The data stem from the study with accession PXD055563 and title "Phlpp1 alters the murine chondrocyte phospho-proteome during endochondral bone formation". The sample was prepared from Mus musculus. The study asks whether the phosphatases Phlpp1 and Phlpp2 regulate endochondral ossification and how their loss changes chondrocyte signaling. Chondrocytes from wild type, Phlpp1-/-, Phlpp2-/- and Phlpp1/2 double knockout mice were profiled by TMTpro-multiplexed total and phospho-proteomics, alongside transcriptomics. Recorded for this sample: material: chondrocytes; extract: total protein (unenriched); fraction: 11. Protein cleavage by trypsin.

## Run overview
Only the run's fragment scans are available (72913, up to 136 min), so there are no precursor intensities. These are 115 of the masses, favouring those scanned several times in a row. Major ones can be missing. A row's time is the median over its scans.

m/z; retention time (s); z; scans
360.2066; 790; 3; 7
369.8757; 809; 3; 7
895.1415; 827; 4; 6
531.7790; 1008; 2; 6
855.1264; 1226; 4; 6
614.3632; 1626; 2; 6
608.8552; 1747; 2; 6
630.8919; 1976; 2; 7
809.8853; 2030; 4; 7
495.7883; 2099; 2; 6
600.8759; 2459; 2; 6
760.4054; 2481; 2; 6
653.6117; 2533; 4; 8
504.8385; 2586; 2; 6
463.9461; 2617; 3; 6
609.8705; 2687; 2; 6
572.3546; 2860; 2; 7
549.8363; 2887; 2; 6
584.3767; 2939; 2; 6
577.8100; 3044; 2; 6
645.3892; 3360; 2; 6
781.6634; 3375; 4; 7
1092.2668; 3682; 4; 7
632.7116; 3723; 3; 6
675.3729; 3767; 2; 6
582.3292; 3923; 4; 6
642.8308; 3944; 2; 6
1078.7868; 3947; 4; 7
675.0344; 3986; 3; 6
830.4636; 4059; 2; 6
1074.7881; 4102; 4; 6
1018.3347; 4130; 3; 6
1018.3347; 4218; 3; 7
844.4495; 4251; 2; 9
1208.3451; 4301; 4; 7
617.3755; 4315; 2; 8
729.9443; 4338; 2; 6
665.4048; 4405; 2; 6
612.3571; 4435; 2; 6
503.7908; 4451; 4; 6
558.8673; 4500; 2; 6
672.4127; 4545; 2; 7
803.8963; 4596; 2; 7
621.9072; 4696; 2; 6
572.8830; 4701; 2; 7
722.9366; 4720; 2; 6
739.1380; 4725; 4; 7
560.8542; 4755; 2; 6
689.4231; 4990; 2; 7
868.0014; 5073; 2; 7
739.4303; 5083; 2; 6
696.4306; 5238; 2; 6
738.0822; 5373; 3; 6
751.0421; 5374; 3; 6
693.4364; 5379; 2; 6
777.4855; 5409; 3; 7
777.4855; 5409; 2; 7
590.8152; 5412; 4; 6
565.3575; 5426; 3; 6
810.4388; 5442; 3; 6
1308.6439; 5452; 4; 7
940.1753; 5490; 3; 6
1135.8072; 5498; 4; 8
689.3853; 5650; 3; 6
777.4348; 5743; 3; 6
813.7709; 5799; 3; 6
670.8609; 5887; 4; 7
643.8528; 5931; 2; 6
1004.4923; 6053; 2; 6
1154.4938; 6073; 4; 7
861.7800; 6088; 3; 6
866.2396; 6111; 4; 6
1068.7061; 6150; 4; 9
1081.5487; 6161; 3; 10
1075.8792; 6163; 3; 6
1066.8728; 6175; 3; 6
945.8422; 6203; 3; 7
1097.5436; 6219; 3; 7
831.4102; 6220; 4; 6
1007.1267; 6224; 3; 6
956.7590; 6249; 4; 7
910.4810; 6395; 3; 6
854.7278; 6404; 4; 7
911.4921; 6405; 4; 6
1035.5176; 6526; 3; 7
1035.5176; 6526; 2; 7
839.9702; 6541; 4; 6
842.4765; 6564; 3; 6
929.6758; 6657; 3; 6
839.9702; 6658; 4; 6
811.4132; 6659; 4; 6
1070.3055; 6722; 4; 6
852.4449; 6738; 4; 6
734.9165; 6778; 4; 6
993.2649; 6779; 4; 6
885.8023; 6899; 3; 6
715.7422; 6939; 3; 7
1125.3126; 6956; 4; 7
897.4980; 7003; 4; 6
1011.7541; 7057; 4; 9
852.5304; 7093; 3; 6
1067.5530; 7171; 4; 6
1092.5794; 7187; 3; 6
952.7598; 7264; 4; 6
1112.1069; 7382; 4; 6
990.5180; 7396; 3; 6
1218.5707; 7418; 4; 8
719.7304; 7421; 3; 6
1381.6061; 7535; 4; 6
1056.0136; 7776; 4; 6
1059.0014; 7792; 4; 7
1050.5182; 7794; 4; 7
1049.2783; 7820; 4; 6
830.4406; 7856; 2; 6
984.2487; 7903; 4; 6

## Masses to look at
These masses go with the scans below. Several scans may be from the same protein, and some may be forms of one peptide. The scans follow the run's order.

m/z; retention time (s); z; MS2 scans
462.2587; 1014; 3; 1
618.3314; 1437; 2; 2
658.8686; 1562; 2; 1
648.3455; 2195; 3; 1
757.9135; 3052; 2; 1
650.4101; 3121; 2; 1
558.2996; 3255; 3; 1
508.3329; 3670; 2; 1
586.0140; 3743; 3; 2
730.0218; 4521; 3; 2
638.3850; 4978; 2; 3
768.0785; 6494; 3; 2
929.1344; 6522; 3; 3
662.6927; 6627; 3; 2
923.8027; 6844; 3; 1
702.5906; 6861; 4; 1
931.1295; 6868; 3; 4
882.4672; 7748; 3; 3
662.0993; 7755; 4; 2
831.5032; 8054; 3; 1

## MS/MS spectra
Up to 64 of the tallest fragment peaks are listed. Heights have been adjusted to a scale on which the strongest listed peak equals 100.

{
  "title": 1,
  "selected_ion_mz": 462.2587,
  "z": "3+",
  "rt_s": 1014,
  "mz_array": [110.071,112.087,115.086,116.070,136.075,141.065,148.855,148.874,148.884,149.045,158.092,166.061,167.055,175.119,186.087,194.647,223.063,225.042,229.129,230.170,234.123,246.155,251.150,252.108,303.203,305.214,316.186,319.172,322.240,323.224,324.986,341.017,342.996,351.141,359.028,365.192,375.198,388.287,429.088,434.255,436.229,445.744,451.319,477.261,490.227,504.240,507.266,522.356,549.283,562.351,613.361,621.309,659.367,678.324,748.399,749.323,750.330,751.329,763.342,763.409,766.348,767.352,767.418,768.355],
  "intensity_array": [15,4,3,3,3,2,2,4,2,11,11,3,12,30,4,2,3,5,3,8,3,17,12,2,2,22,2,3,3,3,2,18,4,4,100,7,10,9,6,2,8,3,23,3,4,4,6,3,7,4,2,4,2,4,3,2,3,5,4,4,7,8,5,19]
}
Possible identities:
1. LHNAANANQK(+304.21): confident
Source protein: CCR4-NOT transcription complex subunit 3 (Cnot3, Q8K0V4)
Assigned peaks:
451.319 y1+
305.214 intact tag
110.071 imm H
251.150 b2+
436.229 b4+
365.192 b3+
507.266 b5+
621.309 b6+
562.351 y2-NH3+

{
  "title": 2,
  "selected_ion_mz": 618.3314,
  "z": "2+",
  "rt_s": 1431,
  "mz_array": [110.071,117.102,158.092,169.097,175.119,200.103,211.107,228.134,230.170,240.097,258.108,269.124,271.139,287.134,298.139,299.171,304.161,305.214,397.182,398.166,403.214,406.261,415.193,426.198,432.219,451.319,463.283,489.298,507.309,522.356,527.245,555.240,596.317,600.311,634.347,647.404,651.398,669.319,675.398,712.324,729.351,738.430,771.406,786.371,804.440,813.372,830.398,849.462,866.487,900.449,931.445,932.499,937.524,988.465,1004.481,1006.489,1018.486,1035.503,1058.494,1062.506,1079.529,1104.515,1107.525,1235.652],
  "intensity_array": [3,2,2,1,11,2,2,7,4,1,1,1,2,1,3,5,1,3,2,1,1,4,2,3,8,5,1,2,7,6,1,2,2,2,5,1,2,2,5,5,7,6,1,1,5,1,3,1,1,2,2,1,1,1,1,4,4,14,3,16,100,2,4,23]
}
Possible identities:
1. (+304.21)-TTPAEQER: confident
Source protein: Periodic tryptophan protein 2 homolog (Pwp2, Q8BU03)
Assigned peaks:
1235.652 precursor+
175.119 y1+
432.219 y3+
507.309 b2+
729.351 y6+
675.398 b4+
712.324 y6-NH3+
804.440 b5+
406.261 b1+
830.398 y7+
305.214 intact tag
158.092 y1-NH3+
489.298 b2-H2O+
415.193 y3-NH3+
304.161 y2+
647.404 a4+
813.372 y7-NH3+
287.134 y2-NH3+
932.499 b6+

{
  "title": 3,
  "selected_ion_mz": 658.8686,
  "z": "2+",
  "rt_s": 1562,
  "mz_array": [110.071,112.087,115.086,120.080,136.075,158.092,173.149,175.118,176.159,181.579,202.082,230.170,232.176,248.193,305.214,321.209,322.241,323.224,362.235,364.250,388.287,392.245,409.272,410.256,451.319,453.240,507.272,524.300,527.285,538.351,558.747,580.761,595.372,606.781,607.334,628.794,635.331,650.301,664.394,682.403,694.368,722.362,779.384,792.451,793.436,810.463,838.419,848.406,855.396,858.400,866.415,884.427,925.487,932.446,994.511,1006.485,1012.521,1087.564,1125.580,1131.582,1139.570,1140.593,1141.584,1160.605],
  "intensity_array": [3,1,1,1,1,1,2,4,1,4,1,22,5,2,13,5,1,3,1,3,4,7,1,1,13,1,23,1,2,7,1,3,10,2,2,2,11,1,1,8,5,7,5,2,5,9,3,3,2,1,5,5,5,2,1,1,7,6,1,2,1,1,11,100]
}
Possible identities:
1. (+304.21)-SDQSGSK(+304.21): confident
Source protein: Kinase D-interacting substrate of 220 kDa (Kidins220, E9Q9B7)
Assigned peaks:
507.272 b2+
451.319 y1+
305.214 intact tag
635.331 b3+
595.372 y3+
810.463 y5+
682.403 y4+
722.362 b4+
392.245 b1+
538.351 y2+
866.415 b6+
793.436 y5-NH3+
925.487 y6+
779.384 b5+
694.368 a4+
838.419 a6+
364.250 a1+
848.406 b6-H2O+
792.451 y5-H2O+
607.334 a3+
664.394 y4-H2O+

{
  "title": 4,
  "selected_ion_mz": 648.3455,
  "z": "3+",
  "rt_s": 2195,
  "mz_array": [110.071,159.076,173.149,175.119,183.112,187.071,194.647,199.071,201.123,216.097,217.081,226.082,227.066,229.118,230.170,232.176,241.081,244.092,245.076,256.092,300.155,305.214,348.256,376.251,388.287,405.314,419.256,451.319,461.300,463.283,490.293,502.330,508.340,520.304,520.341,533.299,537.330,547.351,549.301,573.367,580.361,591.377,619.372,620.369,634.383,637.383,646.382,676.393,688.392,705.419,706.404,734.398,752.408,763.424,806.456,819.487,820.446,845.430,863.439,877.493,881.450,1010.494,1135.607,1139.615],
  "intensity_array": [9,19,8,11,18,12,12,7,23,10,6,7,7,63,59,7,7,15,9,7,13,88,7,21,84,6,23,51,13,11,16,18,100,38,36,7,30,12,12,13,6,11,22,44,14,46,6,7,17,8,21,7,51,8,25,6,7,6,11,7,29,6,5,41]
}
Possible identities:
1. IDASK(+304.21)NEEDEGK(+304.21): confident
Source protein: a variant or close relative of Heterogeneous nuclear ribonucleoprotein D0 (Hnrnpd, Q60668)
Assigned peaks:
508.340 y2+
305.214 intact tag
229.118 b2+
451.319 y1+
752.408 y4+
637.383 y3+
881.450 y5+
201.123 a2+
619.372 y3-H2O+
706.404 int DASK(+304.21)
634.383 int SK(+304.21)N
300.155 b3+
573.367 int ASK(+304.21)-H2O
863.439 y5-H2O+
591.377 int ASK(+304.21)
705.419 int ASK(+304.21)N
763.424 int SK(+304.21)NE
734.398 y4-H2O+
676.393 int K(+304.21)NE
819.487 b5+
1010.494 y6+

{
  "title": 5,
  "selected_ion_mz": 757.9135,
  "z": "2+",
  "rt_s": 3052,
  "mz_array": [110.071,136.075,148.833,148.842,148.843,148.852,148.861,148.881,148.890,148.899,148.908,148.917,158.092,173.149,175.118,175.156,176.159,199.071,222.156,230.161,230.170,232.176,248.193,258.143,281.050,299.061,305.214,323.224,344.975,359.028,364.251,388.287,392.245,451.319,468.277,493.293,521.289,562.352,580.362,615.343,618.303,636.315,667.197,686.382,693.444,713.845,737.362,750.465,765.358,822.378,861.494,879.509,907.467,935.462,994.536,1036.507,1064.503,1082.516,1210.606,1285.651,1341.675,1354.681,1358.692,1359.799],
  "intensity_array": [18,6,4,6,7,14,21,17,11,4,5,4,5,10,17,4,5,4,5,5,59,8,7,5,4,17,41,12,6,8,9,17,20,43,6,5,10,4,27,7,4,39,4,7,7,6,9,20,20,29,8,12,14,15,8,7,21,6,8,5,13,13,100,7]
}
Possible identities:
1. (+304.21)-SEDEGIEK(+304.21): tentative
2. (+304.21)-SEDEGLEK(+304.21): tentative
Source protein: Ubiquitin-conjugating enzyme E2 Q2 (Ube2q2, Q8K2Z8)
Assigned peaks for the first candidate:
451.319 y1+
305.214 intact tag
636.315 b3+
822.378 b5+
580.362 y2+
1064.503 b7+
392.245 b1+
750.465 y4+
765.358 b4+
935.462 b6+
907.467 a6+
879.509 y5+
521.289 b2+
364.251 a1+
737.362 a4+
994.536 y6+
861.494 y5-H2O+
693.444 y3+
1036.507 a7+
493.293 a2+
618.303 b3-H2O+
562.352 y2-H2O+

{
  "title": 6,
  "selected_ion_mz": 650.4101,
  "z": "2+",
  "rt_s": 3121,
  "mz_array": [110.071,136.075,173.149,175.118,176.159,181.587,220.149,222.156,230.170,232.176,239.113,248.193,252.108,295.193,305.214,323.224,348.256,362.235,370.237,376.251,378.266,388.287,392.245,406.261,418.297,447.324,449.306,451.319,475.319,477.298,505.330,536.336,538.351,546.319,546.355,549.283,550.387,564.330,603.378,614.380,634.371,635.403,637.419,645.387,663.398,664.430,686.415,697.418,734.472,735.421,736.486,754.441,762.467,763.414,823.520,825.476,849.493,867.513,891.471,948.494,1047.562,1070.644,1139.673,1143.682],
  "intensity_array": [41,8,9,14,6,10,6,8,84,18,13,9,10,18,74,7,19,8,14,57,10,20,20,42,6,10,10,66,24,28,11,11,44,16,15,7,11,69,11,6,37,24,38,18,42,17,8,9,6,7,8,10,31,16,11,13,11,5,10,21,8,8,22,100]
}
Possible identities:
1. (+304.21)-TASVVSK(+304.21): confident
Source protein: Interferon-stimulated 20 kDa exonuclease-like 2 (Isg20l2, Q3U1G5)
Assigned peaks:
305.214 intact tag
564.330 b3+
451.319 y1+
538.351 y2+
406.261 b1+
663.398 b4+
637.419 y3+
762.467 b5+
477.298 b2+
635.403 a4+
645.387 b4-H2O+
546.319 b3-H2O+
536.336 a3+
823.520 y5+
849.493 b6+
378.266 a1+
449.306 a2+
736.486 y4+
734.472 a5+
Apparently also in the isolation window: (+304.21)-SLEEQGVTHNVK(+304.21) (3+), giving b2+ 505.330, y2+ 550.387, b3+ 634.371, y3+ 664.430, b4+ 763.414, b5+ 891.471, b6+ 948.494, b7+ 1047.562

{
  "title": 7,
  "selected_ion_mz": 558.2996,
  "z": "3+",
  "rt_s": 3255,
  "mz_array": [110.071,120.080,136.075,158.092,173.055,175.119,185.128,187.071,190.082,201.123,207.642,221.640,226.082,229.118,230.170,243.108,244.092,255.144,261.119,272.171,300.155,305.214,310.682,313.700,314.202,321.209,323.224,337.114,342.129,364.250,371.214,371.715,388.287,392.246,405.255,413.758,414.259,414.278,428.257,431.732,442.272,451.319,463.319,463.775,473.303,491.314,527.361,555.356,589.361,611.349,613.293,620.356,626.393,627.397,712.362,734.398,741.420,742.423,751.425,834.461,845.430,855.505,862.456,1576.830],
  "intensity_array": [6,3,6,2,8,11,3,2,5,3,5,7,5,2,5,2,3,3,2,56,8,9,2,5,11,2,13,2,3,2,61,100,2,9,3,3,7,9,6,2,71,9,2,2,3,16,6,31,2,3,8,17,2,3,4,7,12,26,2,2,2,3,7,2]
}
Possible identities:
1. (+304.21)-SVENQVVPEDPR: confident
Source protein: Kinase D-interacting substrate of 220 kDa (Kidins220, E9Q9B7)
Assigned peaks:
272.171 y2+
620.356 b3+
491.314 b2+
175.119 y1+
305.214 intact tag
392.246 b1+
613.293 y5+
862.456 b5+
734.398 b4+
712.362 y6+
342.129 int PED
255.144 y2-NH3+
473.303 b2-H2O+
364.250 a1+
158.092 y1-NH3+
834.461 a5+
463.319 a2+
845.430 b5-NH3+

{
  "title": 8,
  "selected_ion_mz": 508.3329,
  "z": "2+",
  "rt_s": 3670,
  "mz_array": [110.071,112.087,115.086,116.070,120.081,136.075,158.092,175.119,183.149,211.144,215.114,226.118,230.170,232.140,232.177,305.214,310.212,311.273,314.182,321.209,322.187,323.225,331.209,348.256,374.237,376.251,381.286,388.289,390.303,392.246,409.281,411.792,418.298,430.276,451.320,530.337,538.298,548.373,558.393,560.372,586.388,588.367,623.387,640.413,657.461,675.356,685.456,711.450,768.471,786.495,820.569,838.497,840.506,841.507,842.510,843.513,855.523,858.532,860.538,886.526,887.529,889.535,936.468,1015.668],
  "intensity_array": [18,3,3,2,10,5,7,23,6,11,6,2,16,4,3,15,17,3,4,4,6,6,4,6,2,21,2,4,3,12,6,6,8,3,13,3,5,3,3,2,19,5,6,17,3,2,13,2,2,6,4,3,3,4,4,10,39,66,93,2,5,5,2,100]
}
Possible identities:
1. (+304.21)-APLVVGR: confident
Source protein: Glycosaminoglycan xylosylkinase (Fam20b, Q8VCS3)
Assigned peaks:
175.119 y1+
376.251 b1+
586.388 b3+
640.413 y6+
305.214 intact tag
685.456 b4+
158.092 y1-NH3+
623.387 y6-NH3+
348.256 a1+
215.114 y2-NH3+
331.209 y3+
314.182 y3-NH3+
232.140 y2+
430.276 y4+
558.393 a3+
657.461 a4+
112.087 imm R-NH3

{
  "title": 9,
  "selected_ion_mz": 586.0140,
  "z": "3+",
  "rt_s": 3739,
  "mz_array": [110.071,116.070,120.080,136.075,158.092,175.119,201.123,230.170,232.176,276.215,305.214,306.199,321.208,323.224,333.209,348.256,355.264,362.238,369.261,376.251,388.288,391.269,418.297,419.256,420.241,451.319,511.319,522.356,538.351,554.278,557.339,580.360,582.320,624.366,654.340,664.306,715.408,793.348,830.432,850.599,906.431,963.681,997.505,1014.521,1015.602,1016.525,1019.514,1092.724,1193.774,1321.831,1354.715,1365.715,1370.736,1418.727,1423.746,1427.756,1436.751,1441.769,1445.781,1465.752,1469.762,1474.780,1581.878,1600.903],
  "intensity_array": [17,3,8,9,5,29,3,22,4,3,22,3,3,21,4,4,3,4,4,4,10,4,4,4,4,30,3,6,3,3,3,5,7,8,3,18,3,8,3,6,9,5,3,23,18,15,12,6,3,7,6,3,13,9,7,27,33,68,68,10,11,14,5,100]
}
Possible identities:
1. (+304.21)-K(+304.21)LIETQMER: fairly confident
Source protein: CCR4-NOT transcription complex subunit 3 (Cnot3, Q8K0V4)
Assigned peaks:
175.119 y1+
305.214 intact tag
664.306 y5+
1019.514 y8+
906.431 y7+
793.348 y6+
1321.831 b6+
1092.724 b4+
850.599 b2+
158.092 y1-NH3+
963.681 b3+
369.261 b1++
1193.774 b5+
538.351 b4-NH3++

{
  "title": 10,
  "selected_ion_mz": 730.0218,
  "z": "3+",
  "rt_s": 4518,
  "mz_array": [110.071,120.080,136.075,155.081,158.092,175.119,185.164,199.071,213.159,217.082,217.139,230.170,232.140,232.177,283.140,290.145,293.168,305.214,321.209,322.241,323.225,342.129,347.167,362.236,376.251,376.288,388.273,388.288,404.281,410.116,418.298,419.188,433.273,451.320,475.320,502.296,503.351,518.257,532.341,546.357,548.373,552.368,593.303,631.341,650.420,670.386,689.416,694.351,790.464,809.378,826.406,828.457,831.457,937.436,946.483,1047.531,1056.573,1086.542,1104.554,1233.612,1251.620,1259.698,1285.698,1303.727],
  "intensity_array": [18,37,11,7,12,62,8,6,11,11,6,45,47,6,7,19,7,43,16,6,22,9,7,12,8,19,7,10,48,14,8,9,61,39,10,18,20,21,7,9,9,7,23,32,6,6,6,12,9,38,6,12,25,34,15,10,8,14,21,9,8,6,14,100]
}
Possible identities:
1. (+304.21)-QC(+57.02)TDQFGTDTVLVEDR: confident
Source protein: Glycosaminoglycan xylosylkinase (Fam20b, Q8VCS3)
Assigned peaks:
175.119 y1+
433.273 b1+
305.214 intact tag
809.378 b4+
120.080 imm F
937.436 b5+
631.341 y5+
831.457 y7+
593.303 b2+
1104.554 y10+
518.257 y4+
290.145 y2+
946.483 y8+
1086.542 y10-H2O+
694.351 b3+
158.092 y1-NH3+
1047.531 y9+
419.188 y3+
1233.612 y11-H2O+
1251.620 y11+

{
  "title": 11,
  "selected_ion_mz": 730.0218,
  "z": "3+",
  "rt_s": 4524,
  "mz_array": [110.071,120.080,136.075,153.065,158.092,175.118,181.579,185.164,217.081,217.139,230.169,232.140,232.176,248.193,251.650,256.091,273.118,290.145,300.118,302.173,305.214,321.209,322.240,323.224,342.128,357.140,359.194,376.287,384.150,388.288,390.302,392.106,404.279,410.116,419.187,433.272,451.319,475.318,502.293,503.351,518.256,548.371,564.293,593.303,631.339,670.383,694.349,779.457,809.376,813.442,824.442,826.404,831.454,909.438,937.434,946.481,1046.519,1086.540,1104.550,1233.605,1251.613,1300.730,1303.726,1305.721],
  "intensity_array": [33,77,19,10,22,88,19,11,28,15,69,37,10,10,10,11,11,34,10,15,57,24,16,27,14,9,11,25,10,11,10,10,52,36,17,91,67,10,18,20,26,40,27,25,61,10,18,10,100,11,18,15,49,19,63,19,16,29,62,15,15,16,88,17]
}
Same precursor as scan 10 and at about the same time. Recurring here: that scan's y2+, y3+, y4+, y5+, y7+, y8+, y10+ and y11+.
Possible identities:
1. (+304.21)-QC(+57.02)TDQFGTDTVLVEDR: confident
Source protein: Glycosaminoglycan xylosylkinase (Fam20b, Q8VCS3)
Assigned peaks:
809.376 b4+
433.272 b1+
175.118 y1+
120.080 imm F
937.434 b5+
1104.550 y10+
631.339 y5+
305.214 intact tag
831.454 y7+
290.145 y2+
1086.540 y10-H2O+
217.081 int TD
518.256 y4+
593.303 b2+
158.092 y1-NH3+
909.438 a5+
946.481 y8+
694.349 b3+
419.187 y3+
1233.605 y11-H2O+
1251.613 y11+
273.118 y2-NH3+
813.442 y7-H2O+

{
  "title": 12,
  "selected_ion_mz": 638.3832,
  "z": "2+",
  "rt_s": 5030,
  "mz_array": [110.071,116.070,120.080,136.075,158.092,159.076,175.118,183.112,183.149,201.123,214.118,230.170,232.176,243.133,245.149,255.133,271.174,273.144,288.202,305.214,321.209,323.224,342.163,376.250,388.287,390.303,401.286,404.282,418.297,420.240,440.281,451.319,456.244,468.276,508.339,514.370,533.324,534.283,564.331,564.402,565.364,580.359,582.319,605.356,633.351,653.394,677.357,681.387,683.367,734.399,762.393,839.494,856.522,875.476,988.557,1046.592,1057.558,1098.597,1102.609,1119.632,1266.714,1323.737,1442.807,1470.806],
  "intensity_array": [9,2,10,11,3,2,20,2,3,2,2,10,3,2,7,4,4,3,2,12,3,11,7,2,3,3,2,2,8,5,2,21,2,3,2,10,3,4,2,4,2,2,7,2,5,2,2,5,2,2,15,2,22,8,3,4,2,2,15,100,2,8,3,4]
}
Possible identities:
1. (+304.21)-DNVELILR: confident
Source protein: ARF GTPase-activating protein GIT2 (Git2, Q9JLQ2)
Assigned peaks:
856.522 y7+
175.118 y1+
762.393 b4+
305.214 intact tag
514.370 y4+
875.476 b5+
420.240 b1+
633.351 b3+
534.283 b2+
271.174 y2-NH3+
158.092 y1-NH3+
988.557 b6+
288.202 y2+
456.244 int NVEL
839.494 y7-NH3+
734.399 a4+
401.286 y3+
605.356 a3+

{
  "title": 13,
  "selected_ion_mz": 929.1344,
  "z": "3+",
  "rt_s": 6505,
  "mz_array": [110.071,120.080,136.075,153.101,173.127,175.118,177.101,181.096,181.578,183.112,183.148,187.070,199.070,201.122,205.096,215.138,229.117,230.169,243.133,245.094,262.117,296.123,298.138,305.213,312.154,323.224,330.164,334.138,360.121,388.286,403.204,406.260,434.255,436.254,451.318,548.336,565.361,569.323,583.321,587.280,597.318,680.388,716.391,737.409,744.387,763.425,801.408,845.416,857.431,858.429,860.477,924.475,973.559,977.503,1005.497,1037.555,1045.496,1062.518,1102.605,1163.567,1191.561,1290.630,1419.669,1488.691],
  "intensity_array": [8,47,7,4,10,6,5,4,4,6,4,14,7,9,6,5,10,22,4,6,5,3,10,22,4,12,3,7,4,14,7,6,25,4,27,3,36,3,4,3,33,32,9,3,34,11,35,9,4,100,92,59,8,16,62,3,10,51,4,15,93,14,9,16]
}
Possible identities:
1. (+304.21)-EYFGGFGEVESIELPM(+15.99)DNK(+304.21): confident
Source protein: Heterogeneous nuclear ribonucleoprotein D0 (Hnrnpd, Q60668)
Assigned peaks:
858.429 b5+
1191.561 b8+
860.477 y5-CH4SO+
1005.497 b6+
924.475 y5+
1062.518 b7+
120.080 imm F
565.361 y2+
801.408 b4+
744.387 b3+
597.318 b2+
680.388 y3+
451.318 y1+
434.255 b1+
305.213 intact tag
977.503 a6+
1488.691 b11-H2O+
1163.567 a8+
187.070 int GE
1290.630 b9+
763.425 y4-CH4SO+
173.127 int SI-CO
229.117 int EV
716.391 a3+
201.122 int SI
1419.669 b10+
973.559 y6-CH4SO+
136.075 imm Y
334.138 int FGE
406.260 a1+
245.094 int PM(+15.99)
183.112 int SI-H2O
205.096 int FG
262.117 int FGG
215.138 int IE-CO
177.101 int FG-CO
243.133 int IE
312.154 int ESI-H2O
360.121 int PM(+15.99)D
1102.605 y7-CH4SO+
569.323 a2+
1037.555 y6+
548.336 y2-NH3+
330.164 int ESI

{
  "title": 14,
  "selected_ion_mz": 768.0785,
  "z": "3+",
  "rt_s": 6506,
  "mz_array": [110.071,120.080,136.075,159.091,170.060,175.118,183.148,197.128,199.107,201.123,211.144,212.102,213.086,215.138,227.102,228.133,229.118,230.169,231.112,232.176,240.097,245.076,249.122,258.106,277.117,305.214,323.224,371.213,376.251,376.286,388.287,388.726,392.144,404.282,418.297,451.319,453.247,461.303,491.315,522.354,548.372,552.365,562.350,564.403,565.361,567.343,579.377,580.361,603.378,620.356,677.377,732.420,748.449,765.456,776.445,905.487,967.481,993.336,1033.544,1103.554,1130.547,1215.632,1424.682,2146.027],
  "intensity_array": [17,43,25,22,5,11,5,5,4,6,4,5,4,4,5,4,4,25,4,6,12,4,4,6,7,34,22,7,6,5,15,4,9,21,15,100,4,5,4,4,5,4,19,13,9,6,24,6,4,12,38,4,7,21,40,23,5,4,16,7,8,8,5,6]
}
Possible identities:
1. (+304.21)-VSEGVEQFEDIWQK(+304.21): confident
Source protein: CCR4-NOT transcription complex subunit 3 (Cnot3, Q8K0V4)
Assigned peaks:
451.319 y1+
120.080 imm F
776.445 b5+
677.377 b4+
305.214 intact tag
579.377 y2+
905.487 b6+
159.091 imm W
765.456 y3+
404.282 b1+
562.350 y2-NH3+
1033.544 b7+
240.097 int EQ-H2O
620.356 b3+
392.144 int FED
748.449 a5+
277.117 int FE
258.106 int EQ
201.123 int VE-CO
376.286 a1+
1424.682 b10+
245.076 int ED
229.118 int VE
491.315 b2+
249.122 int FE-CO

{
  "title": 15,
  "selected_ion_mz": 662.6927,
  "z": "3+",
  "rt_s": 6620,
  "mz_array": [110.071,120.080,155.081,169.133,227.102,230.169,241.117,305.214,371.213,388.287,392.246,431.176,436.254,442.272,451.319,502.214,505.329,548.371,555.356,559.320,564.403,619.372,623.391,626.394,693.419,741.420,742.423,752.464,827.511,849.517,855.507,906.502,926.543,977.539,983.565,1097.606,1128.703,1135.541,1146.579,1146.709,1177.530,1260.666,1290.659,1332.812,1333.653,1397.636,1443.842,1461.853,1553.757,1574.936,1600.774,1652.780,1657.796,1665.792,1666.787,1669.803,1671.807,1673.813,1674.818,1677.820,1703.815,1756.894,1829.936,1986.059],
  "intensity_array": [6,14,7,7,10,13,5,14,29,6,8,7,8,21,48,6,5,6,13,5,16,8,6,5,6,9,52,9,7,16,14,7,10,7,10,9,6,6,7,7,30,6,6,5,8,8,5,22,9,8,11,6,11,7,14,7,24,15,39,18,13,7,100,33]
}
Possible identities:
1. (+304.21)-MFIGGLSWDTTK(+304.21) with a sodium ion in place of a proton (+21.982 Da); the site is not settled: doubtful
Source protein: Heterogeneous nuclear ribonucleoprotein D0 (Hnrnpd, Q60668), if the peptide is right
Assigned peaks:
451.319 y1+
1986.059 precursor+
305.214 intact tag
120.080 imm F
436.254 b1+
1333.653 b9+
1290.659 y9+

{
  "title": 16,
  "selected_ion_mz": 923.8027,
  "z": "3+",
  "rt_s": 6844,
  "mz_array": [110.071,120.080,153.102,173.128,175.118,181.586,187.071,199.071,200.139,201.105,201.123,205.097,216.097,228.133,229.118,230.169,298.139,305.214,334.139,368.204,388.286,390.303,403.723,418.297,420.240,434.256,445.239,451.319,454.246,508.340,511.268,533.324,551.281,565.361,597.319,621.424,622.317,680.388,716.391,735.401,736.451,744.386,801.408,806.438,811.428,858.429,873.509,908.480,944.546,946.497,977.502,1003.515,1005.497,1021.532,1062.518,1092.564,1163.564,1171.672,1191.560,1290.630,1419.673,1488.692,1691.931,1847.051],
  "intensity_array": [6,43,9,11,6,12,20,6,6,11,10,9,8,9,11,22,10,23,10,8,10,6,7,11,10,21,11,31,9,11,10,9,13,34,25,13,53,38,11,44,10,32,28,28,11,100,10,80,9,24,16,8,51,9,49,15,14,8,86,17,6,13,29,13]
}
Relative to scan 13, this peptide measures about 16.00 Da lighter. Shared peaks include scan 13's b6+, b7+, b8+, b9+, b10+, y1+, y2+ and y3+. Moved by the same mass: scan 13's y5+ to 908.480.
Possible identities:
1. (+304.21)-EYFGGFGEVESIELPMDNK(+304.21): confident
Source protein: Heterogeneous nuclear ribonucleoprotein D0 (Hnrnpd, Q60668)
Assigned peaks:
858.429 b5+
1191.560 b8+
908.480 y5+
1005.497 b6+
1062.518 b7+
120.080 imm F
680.388 y3+
565.361 y2+
744.386 b3+
451.319 y1+
801.408 b4+
597.319 b2+
305.214 intact tag
434.256 b1+
187.071 int GE
1290.630 b9+
977.502 a6+
1163.564 a8+
1488.692 b11-H2O+
229.118 int EV
716.391 a3+
173.128 int SI-CO
811.428 y4+
334.139 int FGE
201.123 int SI
205.097 int FG
1419.673 b10+

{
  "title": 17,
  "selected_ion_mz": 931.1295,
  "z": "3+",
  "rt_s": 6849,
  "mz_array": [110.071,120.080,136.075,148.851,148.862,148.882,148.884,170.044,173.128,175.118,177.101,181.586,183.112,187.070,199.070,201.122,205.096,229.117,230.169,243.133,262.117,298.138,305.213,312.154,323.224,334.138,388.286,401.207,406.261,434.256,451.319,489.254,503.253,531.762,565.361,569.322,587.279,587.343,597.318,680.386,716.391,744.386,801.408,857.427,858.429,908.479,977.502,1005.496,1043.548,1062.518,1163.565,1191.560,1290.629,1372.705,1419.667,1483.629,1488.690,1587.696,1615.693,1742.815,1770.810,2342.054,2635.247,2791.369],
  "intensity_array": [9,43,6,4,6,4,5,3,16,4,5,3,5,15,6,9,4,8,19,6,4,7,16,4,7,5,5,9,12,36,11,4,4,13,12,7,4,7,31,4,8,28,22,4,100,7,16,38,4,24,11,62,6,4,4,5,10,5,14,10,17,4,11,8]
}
Possible identities: no confident match

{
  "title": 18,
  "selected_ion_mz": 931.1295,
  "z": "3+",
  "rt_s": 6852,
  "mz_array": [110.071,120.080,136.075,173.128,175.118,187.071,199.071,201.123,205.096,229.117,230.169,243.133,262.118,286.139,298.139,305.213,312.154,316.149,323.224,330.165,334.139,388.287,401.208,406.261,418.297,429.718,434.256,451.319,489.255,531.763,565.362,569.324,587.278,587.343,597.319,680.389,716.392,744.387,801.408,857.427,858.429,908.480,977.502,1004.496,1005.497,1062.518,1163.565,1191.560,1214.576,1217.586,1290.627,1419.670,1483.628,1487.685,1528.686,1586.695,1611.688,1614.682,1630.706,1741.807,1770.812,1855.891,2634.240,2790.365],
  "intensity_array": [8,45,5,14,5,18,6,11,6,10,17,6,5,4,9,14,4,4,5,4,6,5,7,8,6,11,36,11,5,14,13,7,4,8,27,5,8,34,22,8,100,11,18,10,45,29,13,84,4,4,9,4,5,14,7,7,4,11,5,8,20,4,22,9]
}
Against scan 16, this peptide measures about 21.98 Da heavier. The peaks in common include that scan's b7+, b8+, b9+, b10+, y1+, y2+, y3+ and y5+.
Possible identities:
1. (+304.21)-EYFGGFGEVESIELPMDNK(+304.21) with a sodium ion in place of a proton (+21.982 Da); the site is not settled: fairly confident
Source protein: Heterogeneous nuclear ribonucleoprotein D0 (Hnrnpd, Q60668)
Assigned peaks:
858.429 b5+
1191.560 b8+
120.080 imm F
1005.497 b6+
434.256 b1+
744.387 b3+
1062.518 b7+
597.319 b2+
801.408 b4+
1770.812 b13+
977.502 a6+
187.071 int GE
173.128 int SI-CO
305.213 intact tag
565.362 y2+
1163.565 a8+
908.480 y5+
201.123 int SI
451.319 y1+
229.117 int EV
298.139 int VES-H2O
1290.627 b9+
716.392 a3+
406.261 a1+
569.324 a2+
334.139 int FGE
205.096 int FG
136.075 imm Y
680.389 y3+
262.118 int FGG
1419.670 b10+
330.165 int ESI
312.154 int ESI-H2O
316.149 int VES
286.139 int GEV

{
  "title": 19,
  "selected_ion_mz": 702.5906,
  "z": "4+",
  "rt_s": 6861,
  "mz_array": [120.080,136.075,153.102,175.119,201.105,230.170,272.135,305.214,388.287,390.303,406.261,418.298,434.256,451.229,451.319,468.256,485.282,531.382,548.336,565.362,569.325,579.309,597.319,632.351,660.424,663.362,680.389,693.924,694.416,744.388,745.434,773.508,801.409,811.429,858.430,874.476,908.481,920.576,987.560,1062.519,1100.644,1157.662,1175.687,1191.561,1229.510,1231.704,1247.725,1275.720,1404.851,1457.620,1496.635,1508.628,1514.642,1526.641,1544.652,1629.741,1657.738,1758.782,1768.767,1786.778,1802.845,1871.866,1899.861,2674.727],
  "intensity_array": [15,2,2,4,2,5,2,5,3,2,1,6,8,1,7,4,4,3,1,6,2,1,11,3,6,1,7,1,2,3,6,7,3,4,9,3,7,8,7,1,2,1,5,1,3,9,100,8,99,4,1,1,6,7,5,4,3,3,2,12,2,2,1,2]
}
Against scan 16, this peptide measures about 37.95 Da heavier. Shared peaks include that scan's b4+, b5+, b7+, y1+, y2+, y3+, y4+ and y5+. Shifted by that mass: scan 16's b8+ to 1229.510, b10+ to 1457.620.
Possible identities:
1. (+304.21)-EYFGGFGEVESIELPMDNK(+304.21) and a calcium ion in place of two protons (+37.947 Da), position not fixed by the fragments: fairly confident
Source protein: Heterogeneous nuclear ribonucleoprotein D0 (Hnrnpd, Q60668)
Assigned peaks:
120.080 imm F
1786.778 b13+
597.319 b2+
858.430 b5+
434.256 b1+
451.319 y1+
1526.641 b11-H2O+
680.389 y3+
908.481 y5+
565.362 y2+
305.214 intact tag
1544.652 b11+
1629.741 a12+
811.429 y4+
1457.620 b10+
1758.782 a13+
1229.510 b8+
632.351 y8++
1657.738 b12+
744.388 b3+
801.409 b4+
1768.767 b13-H2O+
136.075 imm Y
1802.845 y13+
569.325 a2+
1871.866 a14+
1899.861 b14+
663.362 y3-NH3+
548.336 y2-NH3+
579.309 b2-H2O+
1062.519 b7+
406.261 a1+

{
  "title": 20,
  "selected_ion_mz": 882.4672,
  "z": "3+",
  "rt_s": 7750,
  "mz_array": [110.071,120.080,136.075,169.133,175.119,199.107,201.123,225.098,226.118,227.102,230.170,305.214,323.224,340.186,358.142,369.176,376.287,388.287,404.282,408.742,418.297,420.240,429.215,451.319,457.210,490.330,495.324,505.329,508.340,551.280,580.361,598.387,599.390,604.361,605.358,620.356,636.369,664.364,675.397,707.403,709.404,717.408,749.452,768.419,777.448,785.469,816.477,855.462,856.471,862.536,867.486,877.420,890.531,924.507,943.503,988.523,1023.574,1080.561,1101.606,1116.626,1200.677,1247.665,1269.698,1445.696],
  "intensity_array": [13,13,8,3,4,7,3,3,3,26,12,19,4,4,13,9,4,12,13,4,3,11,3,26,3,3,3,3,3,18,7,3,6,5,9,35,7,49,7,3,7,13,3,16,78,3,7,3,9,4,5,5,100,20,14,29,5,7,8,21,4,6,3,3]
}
Possible identities:
1. (+304.21)-VTDPVGDIVSFMHSFEEK(+304.21): confident
Source protein: FAS-associated factor 2 (Faf2, Q3TDN2)
Assigned peaks:
620.356 b3+
988.523 b7+
451.319 y1+
305.214 intact tag
943.503 y5+
717.408 b4+
110.071 imm H
120.080 imm F
404.282 b1+
856.471 y4+
369.176 int DPVG
1101.606 b8+
580.361 y2+
816.477 b5+
1080.561 y6+
709.404 y3+
1200.677 b9+
376.287 a1+
1269.698 b10-H2O+
505.329 b2+
1445.696 y9+

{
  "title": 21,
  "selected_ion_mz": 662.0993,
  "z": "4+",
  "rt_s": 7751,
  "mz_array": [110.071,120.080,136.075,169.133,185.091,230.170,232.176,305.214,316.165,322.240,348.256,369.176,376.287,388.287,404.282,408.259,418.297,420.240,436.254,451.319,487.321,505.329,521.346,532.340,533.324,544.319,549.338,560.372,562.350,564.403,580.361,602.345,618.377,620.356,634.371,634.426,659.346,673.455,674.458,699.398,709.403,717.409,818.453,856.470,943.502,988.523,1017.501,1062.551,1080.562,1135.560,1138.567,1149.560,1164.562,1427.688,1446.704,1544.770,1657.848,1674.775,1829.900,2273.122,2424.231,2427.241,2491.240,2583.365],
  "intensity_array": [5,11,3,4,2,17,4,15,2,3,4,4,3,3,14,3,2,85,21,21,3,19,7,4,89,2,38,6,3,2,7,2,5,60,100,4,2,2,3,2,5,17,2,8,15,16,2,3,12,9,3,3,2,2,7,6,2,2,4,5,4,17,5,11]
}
The same neutral mass as scan 20, in a different charge state and at about the same time. Shared peaks include that scan's b4+, b7+, y1+, y2+, y3+, y4+, y5+ and y6+.
Possible identities:
1. (+304.21)-VTDPVGDIVSFMHSFEEK(+304.21): confident
Source protein: FAS-associated factor 2 (Faf2, Q3TDN2)
Assigned peaks:
620.356 b3+
451.319 y1+
505.329 b2+
717.409 b4+
988.523 b7+
305.214 intact tag
943.502 y5+
404.282 b1+
1080.562 y6+
120.080 imm F
856.470 y4+
580.361 y2+
1544.770 y10+
709.403 y3+
110.071 imm H
1829.900 y13+
369.176 int DPVG
487.321 b2-H2O+
376.287 a1+
1062.551 y6-H2O+
562.350 y2-H2O+
699.398 b4-H2O+
602.345 b3-H2O+
1427.688 y9-H2O+
1657.848 y11+

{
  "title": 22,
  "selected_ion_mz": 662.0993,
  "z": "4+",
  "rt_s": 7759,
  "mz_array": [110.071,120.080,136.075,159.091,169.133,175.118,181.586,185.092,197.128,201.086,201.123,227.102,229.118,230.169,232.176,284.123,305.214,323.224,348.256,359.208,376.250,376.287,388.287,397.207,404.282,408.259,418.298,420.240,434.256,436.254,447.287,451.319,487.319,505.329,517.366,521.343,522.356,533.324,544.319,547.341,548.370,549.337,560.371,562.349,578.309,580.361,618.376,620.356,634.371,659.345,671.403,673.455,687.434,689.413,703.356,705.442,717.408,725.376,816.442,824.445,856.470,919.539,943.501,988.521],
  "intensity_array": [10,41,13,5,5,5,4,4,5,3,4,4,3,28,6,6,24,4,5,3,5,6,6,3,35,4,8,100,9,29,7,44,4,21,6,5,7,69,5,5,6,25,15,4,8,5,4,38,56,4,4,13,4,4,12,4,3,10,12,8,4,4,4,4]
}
The same precursor as scan 21 and at about the same time. Recurring here: that scan's b2+, b3+, b4+, b7+, y1+, y2+, y4+ and y5+.
Possible identities:
1. (+304.21)-VTDPVGDIVSFMHSFEEK(+304.21): confident
Source protein: FAS-associated factor 2 (Faf2, Q3TDN2)
Assigned peaks:
451.319 y1+
120.080 imm F
620.356 b3+
404.282 b1+
305.214 intact tag
505.329 b2+
110.071 imm H
376.287 a1+
580.361 y2+
943.501 y5+
562.349 y2-H2O+
988.521 b7+
487.319 b2-H2O+
856.470 y4+
689.413 a4+
717.408 b4+

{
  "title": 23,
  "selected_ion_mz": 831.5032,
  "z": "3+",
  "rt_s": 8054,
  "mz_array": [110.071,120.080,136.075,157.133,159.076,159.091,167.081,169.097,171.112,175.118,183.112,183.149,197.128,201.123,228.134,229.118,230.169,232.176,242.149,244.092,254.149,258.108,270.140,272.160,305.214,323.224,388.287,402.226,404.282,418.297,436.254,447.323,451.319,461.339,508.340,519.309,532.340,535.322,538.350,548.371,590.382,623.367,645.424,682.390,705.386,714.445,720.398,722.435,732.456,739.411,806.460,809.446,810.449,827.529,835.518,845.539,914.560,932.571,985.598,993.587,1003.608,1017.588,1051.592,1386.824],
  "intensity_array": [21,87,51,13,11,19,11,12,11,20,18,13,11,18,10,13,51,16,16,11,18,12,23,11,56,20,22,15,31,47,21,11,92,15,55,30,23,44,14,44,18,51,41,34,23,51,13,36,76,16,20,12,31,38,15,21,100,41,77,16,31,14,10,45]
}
Possible identities:
1. (+304.21)-INLSLSALGNVISALVDGK(+304.21): confident
Source protein: Kinesin-like protein KIF3B (Kif3b, Q61771)
Assigned peaks:
914.560 b6-H2O+
451.319 y1+
985.598 b7-H2O+
732.456 b4+
305.214 intact tag
508.340 y2+
623.367 y3+
714.445 b4-H2O+
418.297 b1+
1386.824 b11+
645.424 b3+
932.571 b6+
827.529 b5-H2O+
722.435 y4+
1003.608 b7+
532.340 b2+
845.539 b5+
254.149 int LSA-H2O
201.123 int LS
183.112 int LS-H2O
993.587 y7+
242.149 int ALG
835.518 y5+
159.076 int SA
171.112 int LG
272.160 int LSA
228.134 int NL

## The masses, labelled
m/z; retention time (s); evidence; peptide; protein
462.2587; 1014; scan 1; LHNAANANQK(+304.21); Cnot3
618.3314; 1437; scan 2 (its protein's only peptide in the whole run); (+304.21)-TTPAEQER; Pwp2 (rests on one peptide)
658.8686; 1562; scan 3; (+304.21)-SDQSGSK(+304.21); Kidins220
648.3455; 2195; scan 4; IDASK(+304.21)NEEDEGK(+304.21); a variant or close relative of Hnrnpd
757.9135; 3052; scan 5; (+304.21)-SEDEGIEK(+304.21) (I or L uncertain); Ube2q2
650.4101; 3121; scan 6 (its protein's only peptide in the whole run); (+304.21)-TASVVSK(+304.21); Isg20l2 (rests on one peptide)
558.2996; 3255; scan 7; (+304.21)-SVENQVVPEDPR; Kidins220
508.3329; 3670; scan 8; (+304.21)-APLVVGR; Fam20b
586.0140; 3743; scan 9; (+304.21)-K(+304.21)LIETQMER; Cnot3
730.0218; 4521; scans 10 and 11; (+304.21)-QC(+57.02)TDQFGTDTVLVEDR; Fam20b
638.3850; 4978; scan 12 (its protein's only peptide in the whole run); (+304.21)-DNVELILR; Git2 (rests on one peptide)
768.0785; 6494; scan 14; (+304.21)-VSEGVEQFEDIWQK(+304.21); Cnot3
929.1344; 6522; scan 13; (+304.21)-EYFGGFGEVESIELPM(+15.99)DNK(+304.21); Hnrnpd
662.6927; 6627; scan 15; (+304.21)-MFIGGLSWDTTK(+304.21) plus a sodium ion in place of a proton (+21.982 Da), site not determined (only a guess); Hnrnpd, if the peptide is right
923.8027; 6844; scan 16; (+304.21)-EYFGGFGEVESIELPMDNK(+304.21); Hnrnpd
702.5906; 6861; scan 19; (+304.21)-EYFGGFGEVESIELPMDNK(+304.21) and a calcium ion in place of two protons (+37.947 Da), position not fixed by the fragments; Hnrnpd
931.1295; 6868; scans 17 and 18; (+304.21)-EYFGGFGEVESIELPMDNK(+304.21) + a sodium ion in place of a proton (+21.982 Da) (site open); Hnrnpd
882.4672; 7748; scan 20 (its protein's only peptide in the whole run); (+304.21)-VTDPVGDIVSFMHSFEEK(+304.21); Faf2 (rests on one peptide)
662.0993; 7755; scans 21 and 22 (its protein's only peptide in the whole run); (+304.21)-VTDPVGDIVSFMHSFEEK(+304.21); Faf2 (rests on one peptide)
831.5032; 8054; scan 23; (+304.21)-INLSLSALGNVISALVDGK(+304.21); Kif3b

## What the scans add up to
- Scans 1, 9 and 14: 3 peptides of CCR4-NOT transcription complex subunit 3 (Cnot3, Q8K0V4). These scans cover residues 18-41 and 82-90 of its 751 residues.
- Scans 3 and 7: 2 peptides of Kinase D-interacting substrate of 220 kDa (Kidins220, E9Q9B7). These scans cover residues 1301-1312 and 1506-1512 of its 1793 residues.
- Scans 4, 13, 16, 18 and 19: 2 peptides of Heterogeneous nuclear ribonucleoprotein D0 (Hnrnpd, Q60668) or of its close relatives. Scan 15 may belong here too.
- Scans 8, 10 and 11: 2 peptides of Glycosaminoglycan xylosylkinase (Fam20b, Q8VCS3). These scans cover residues 162-168 and 388-403 of its 409 residues.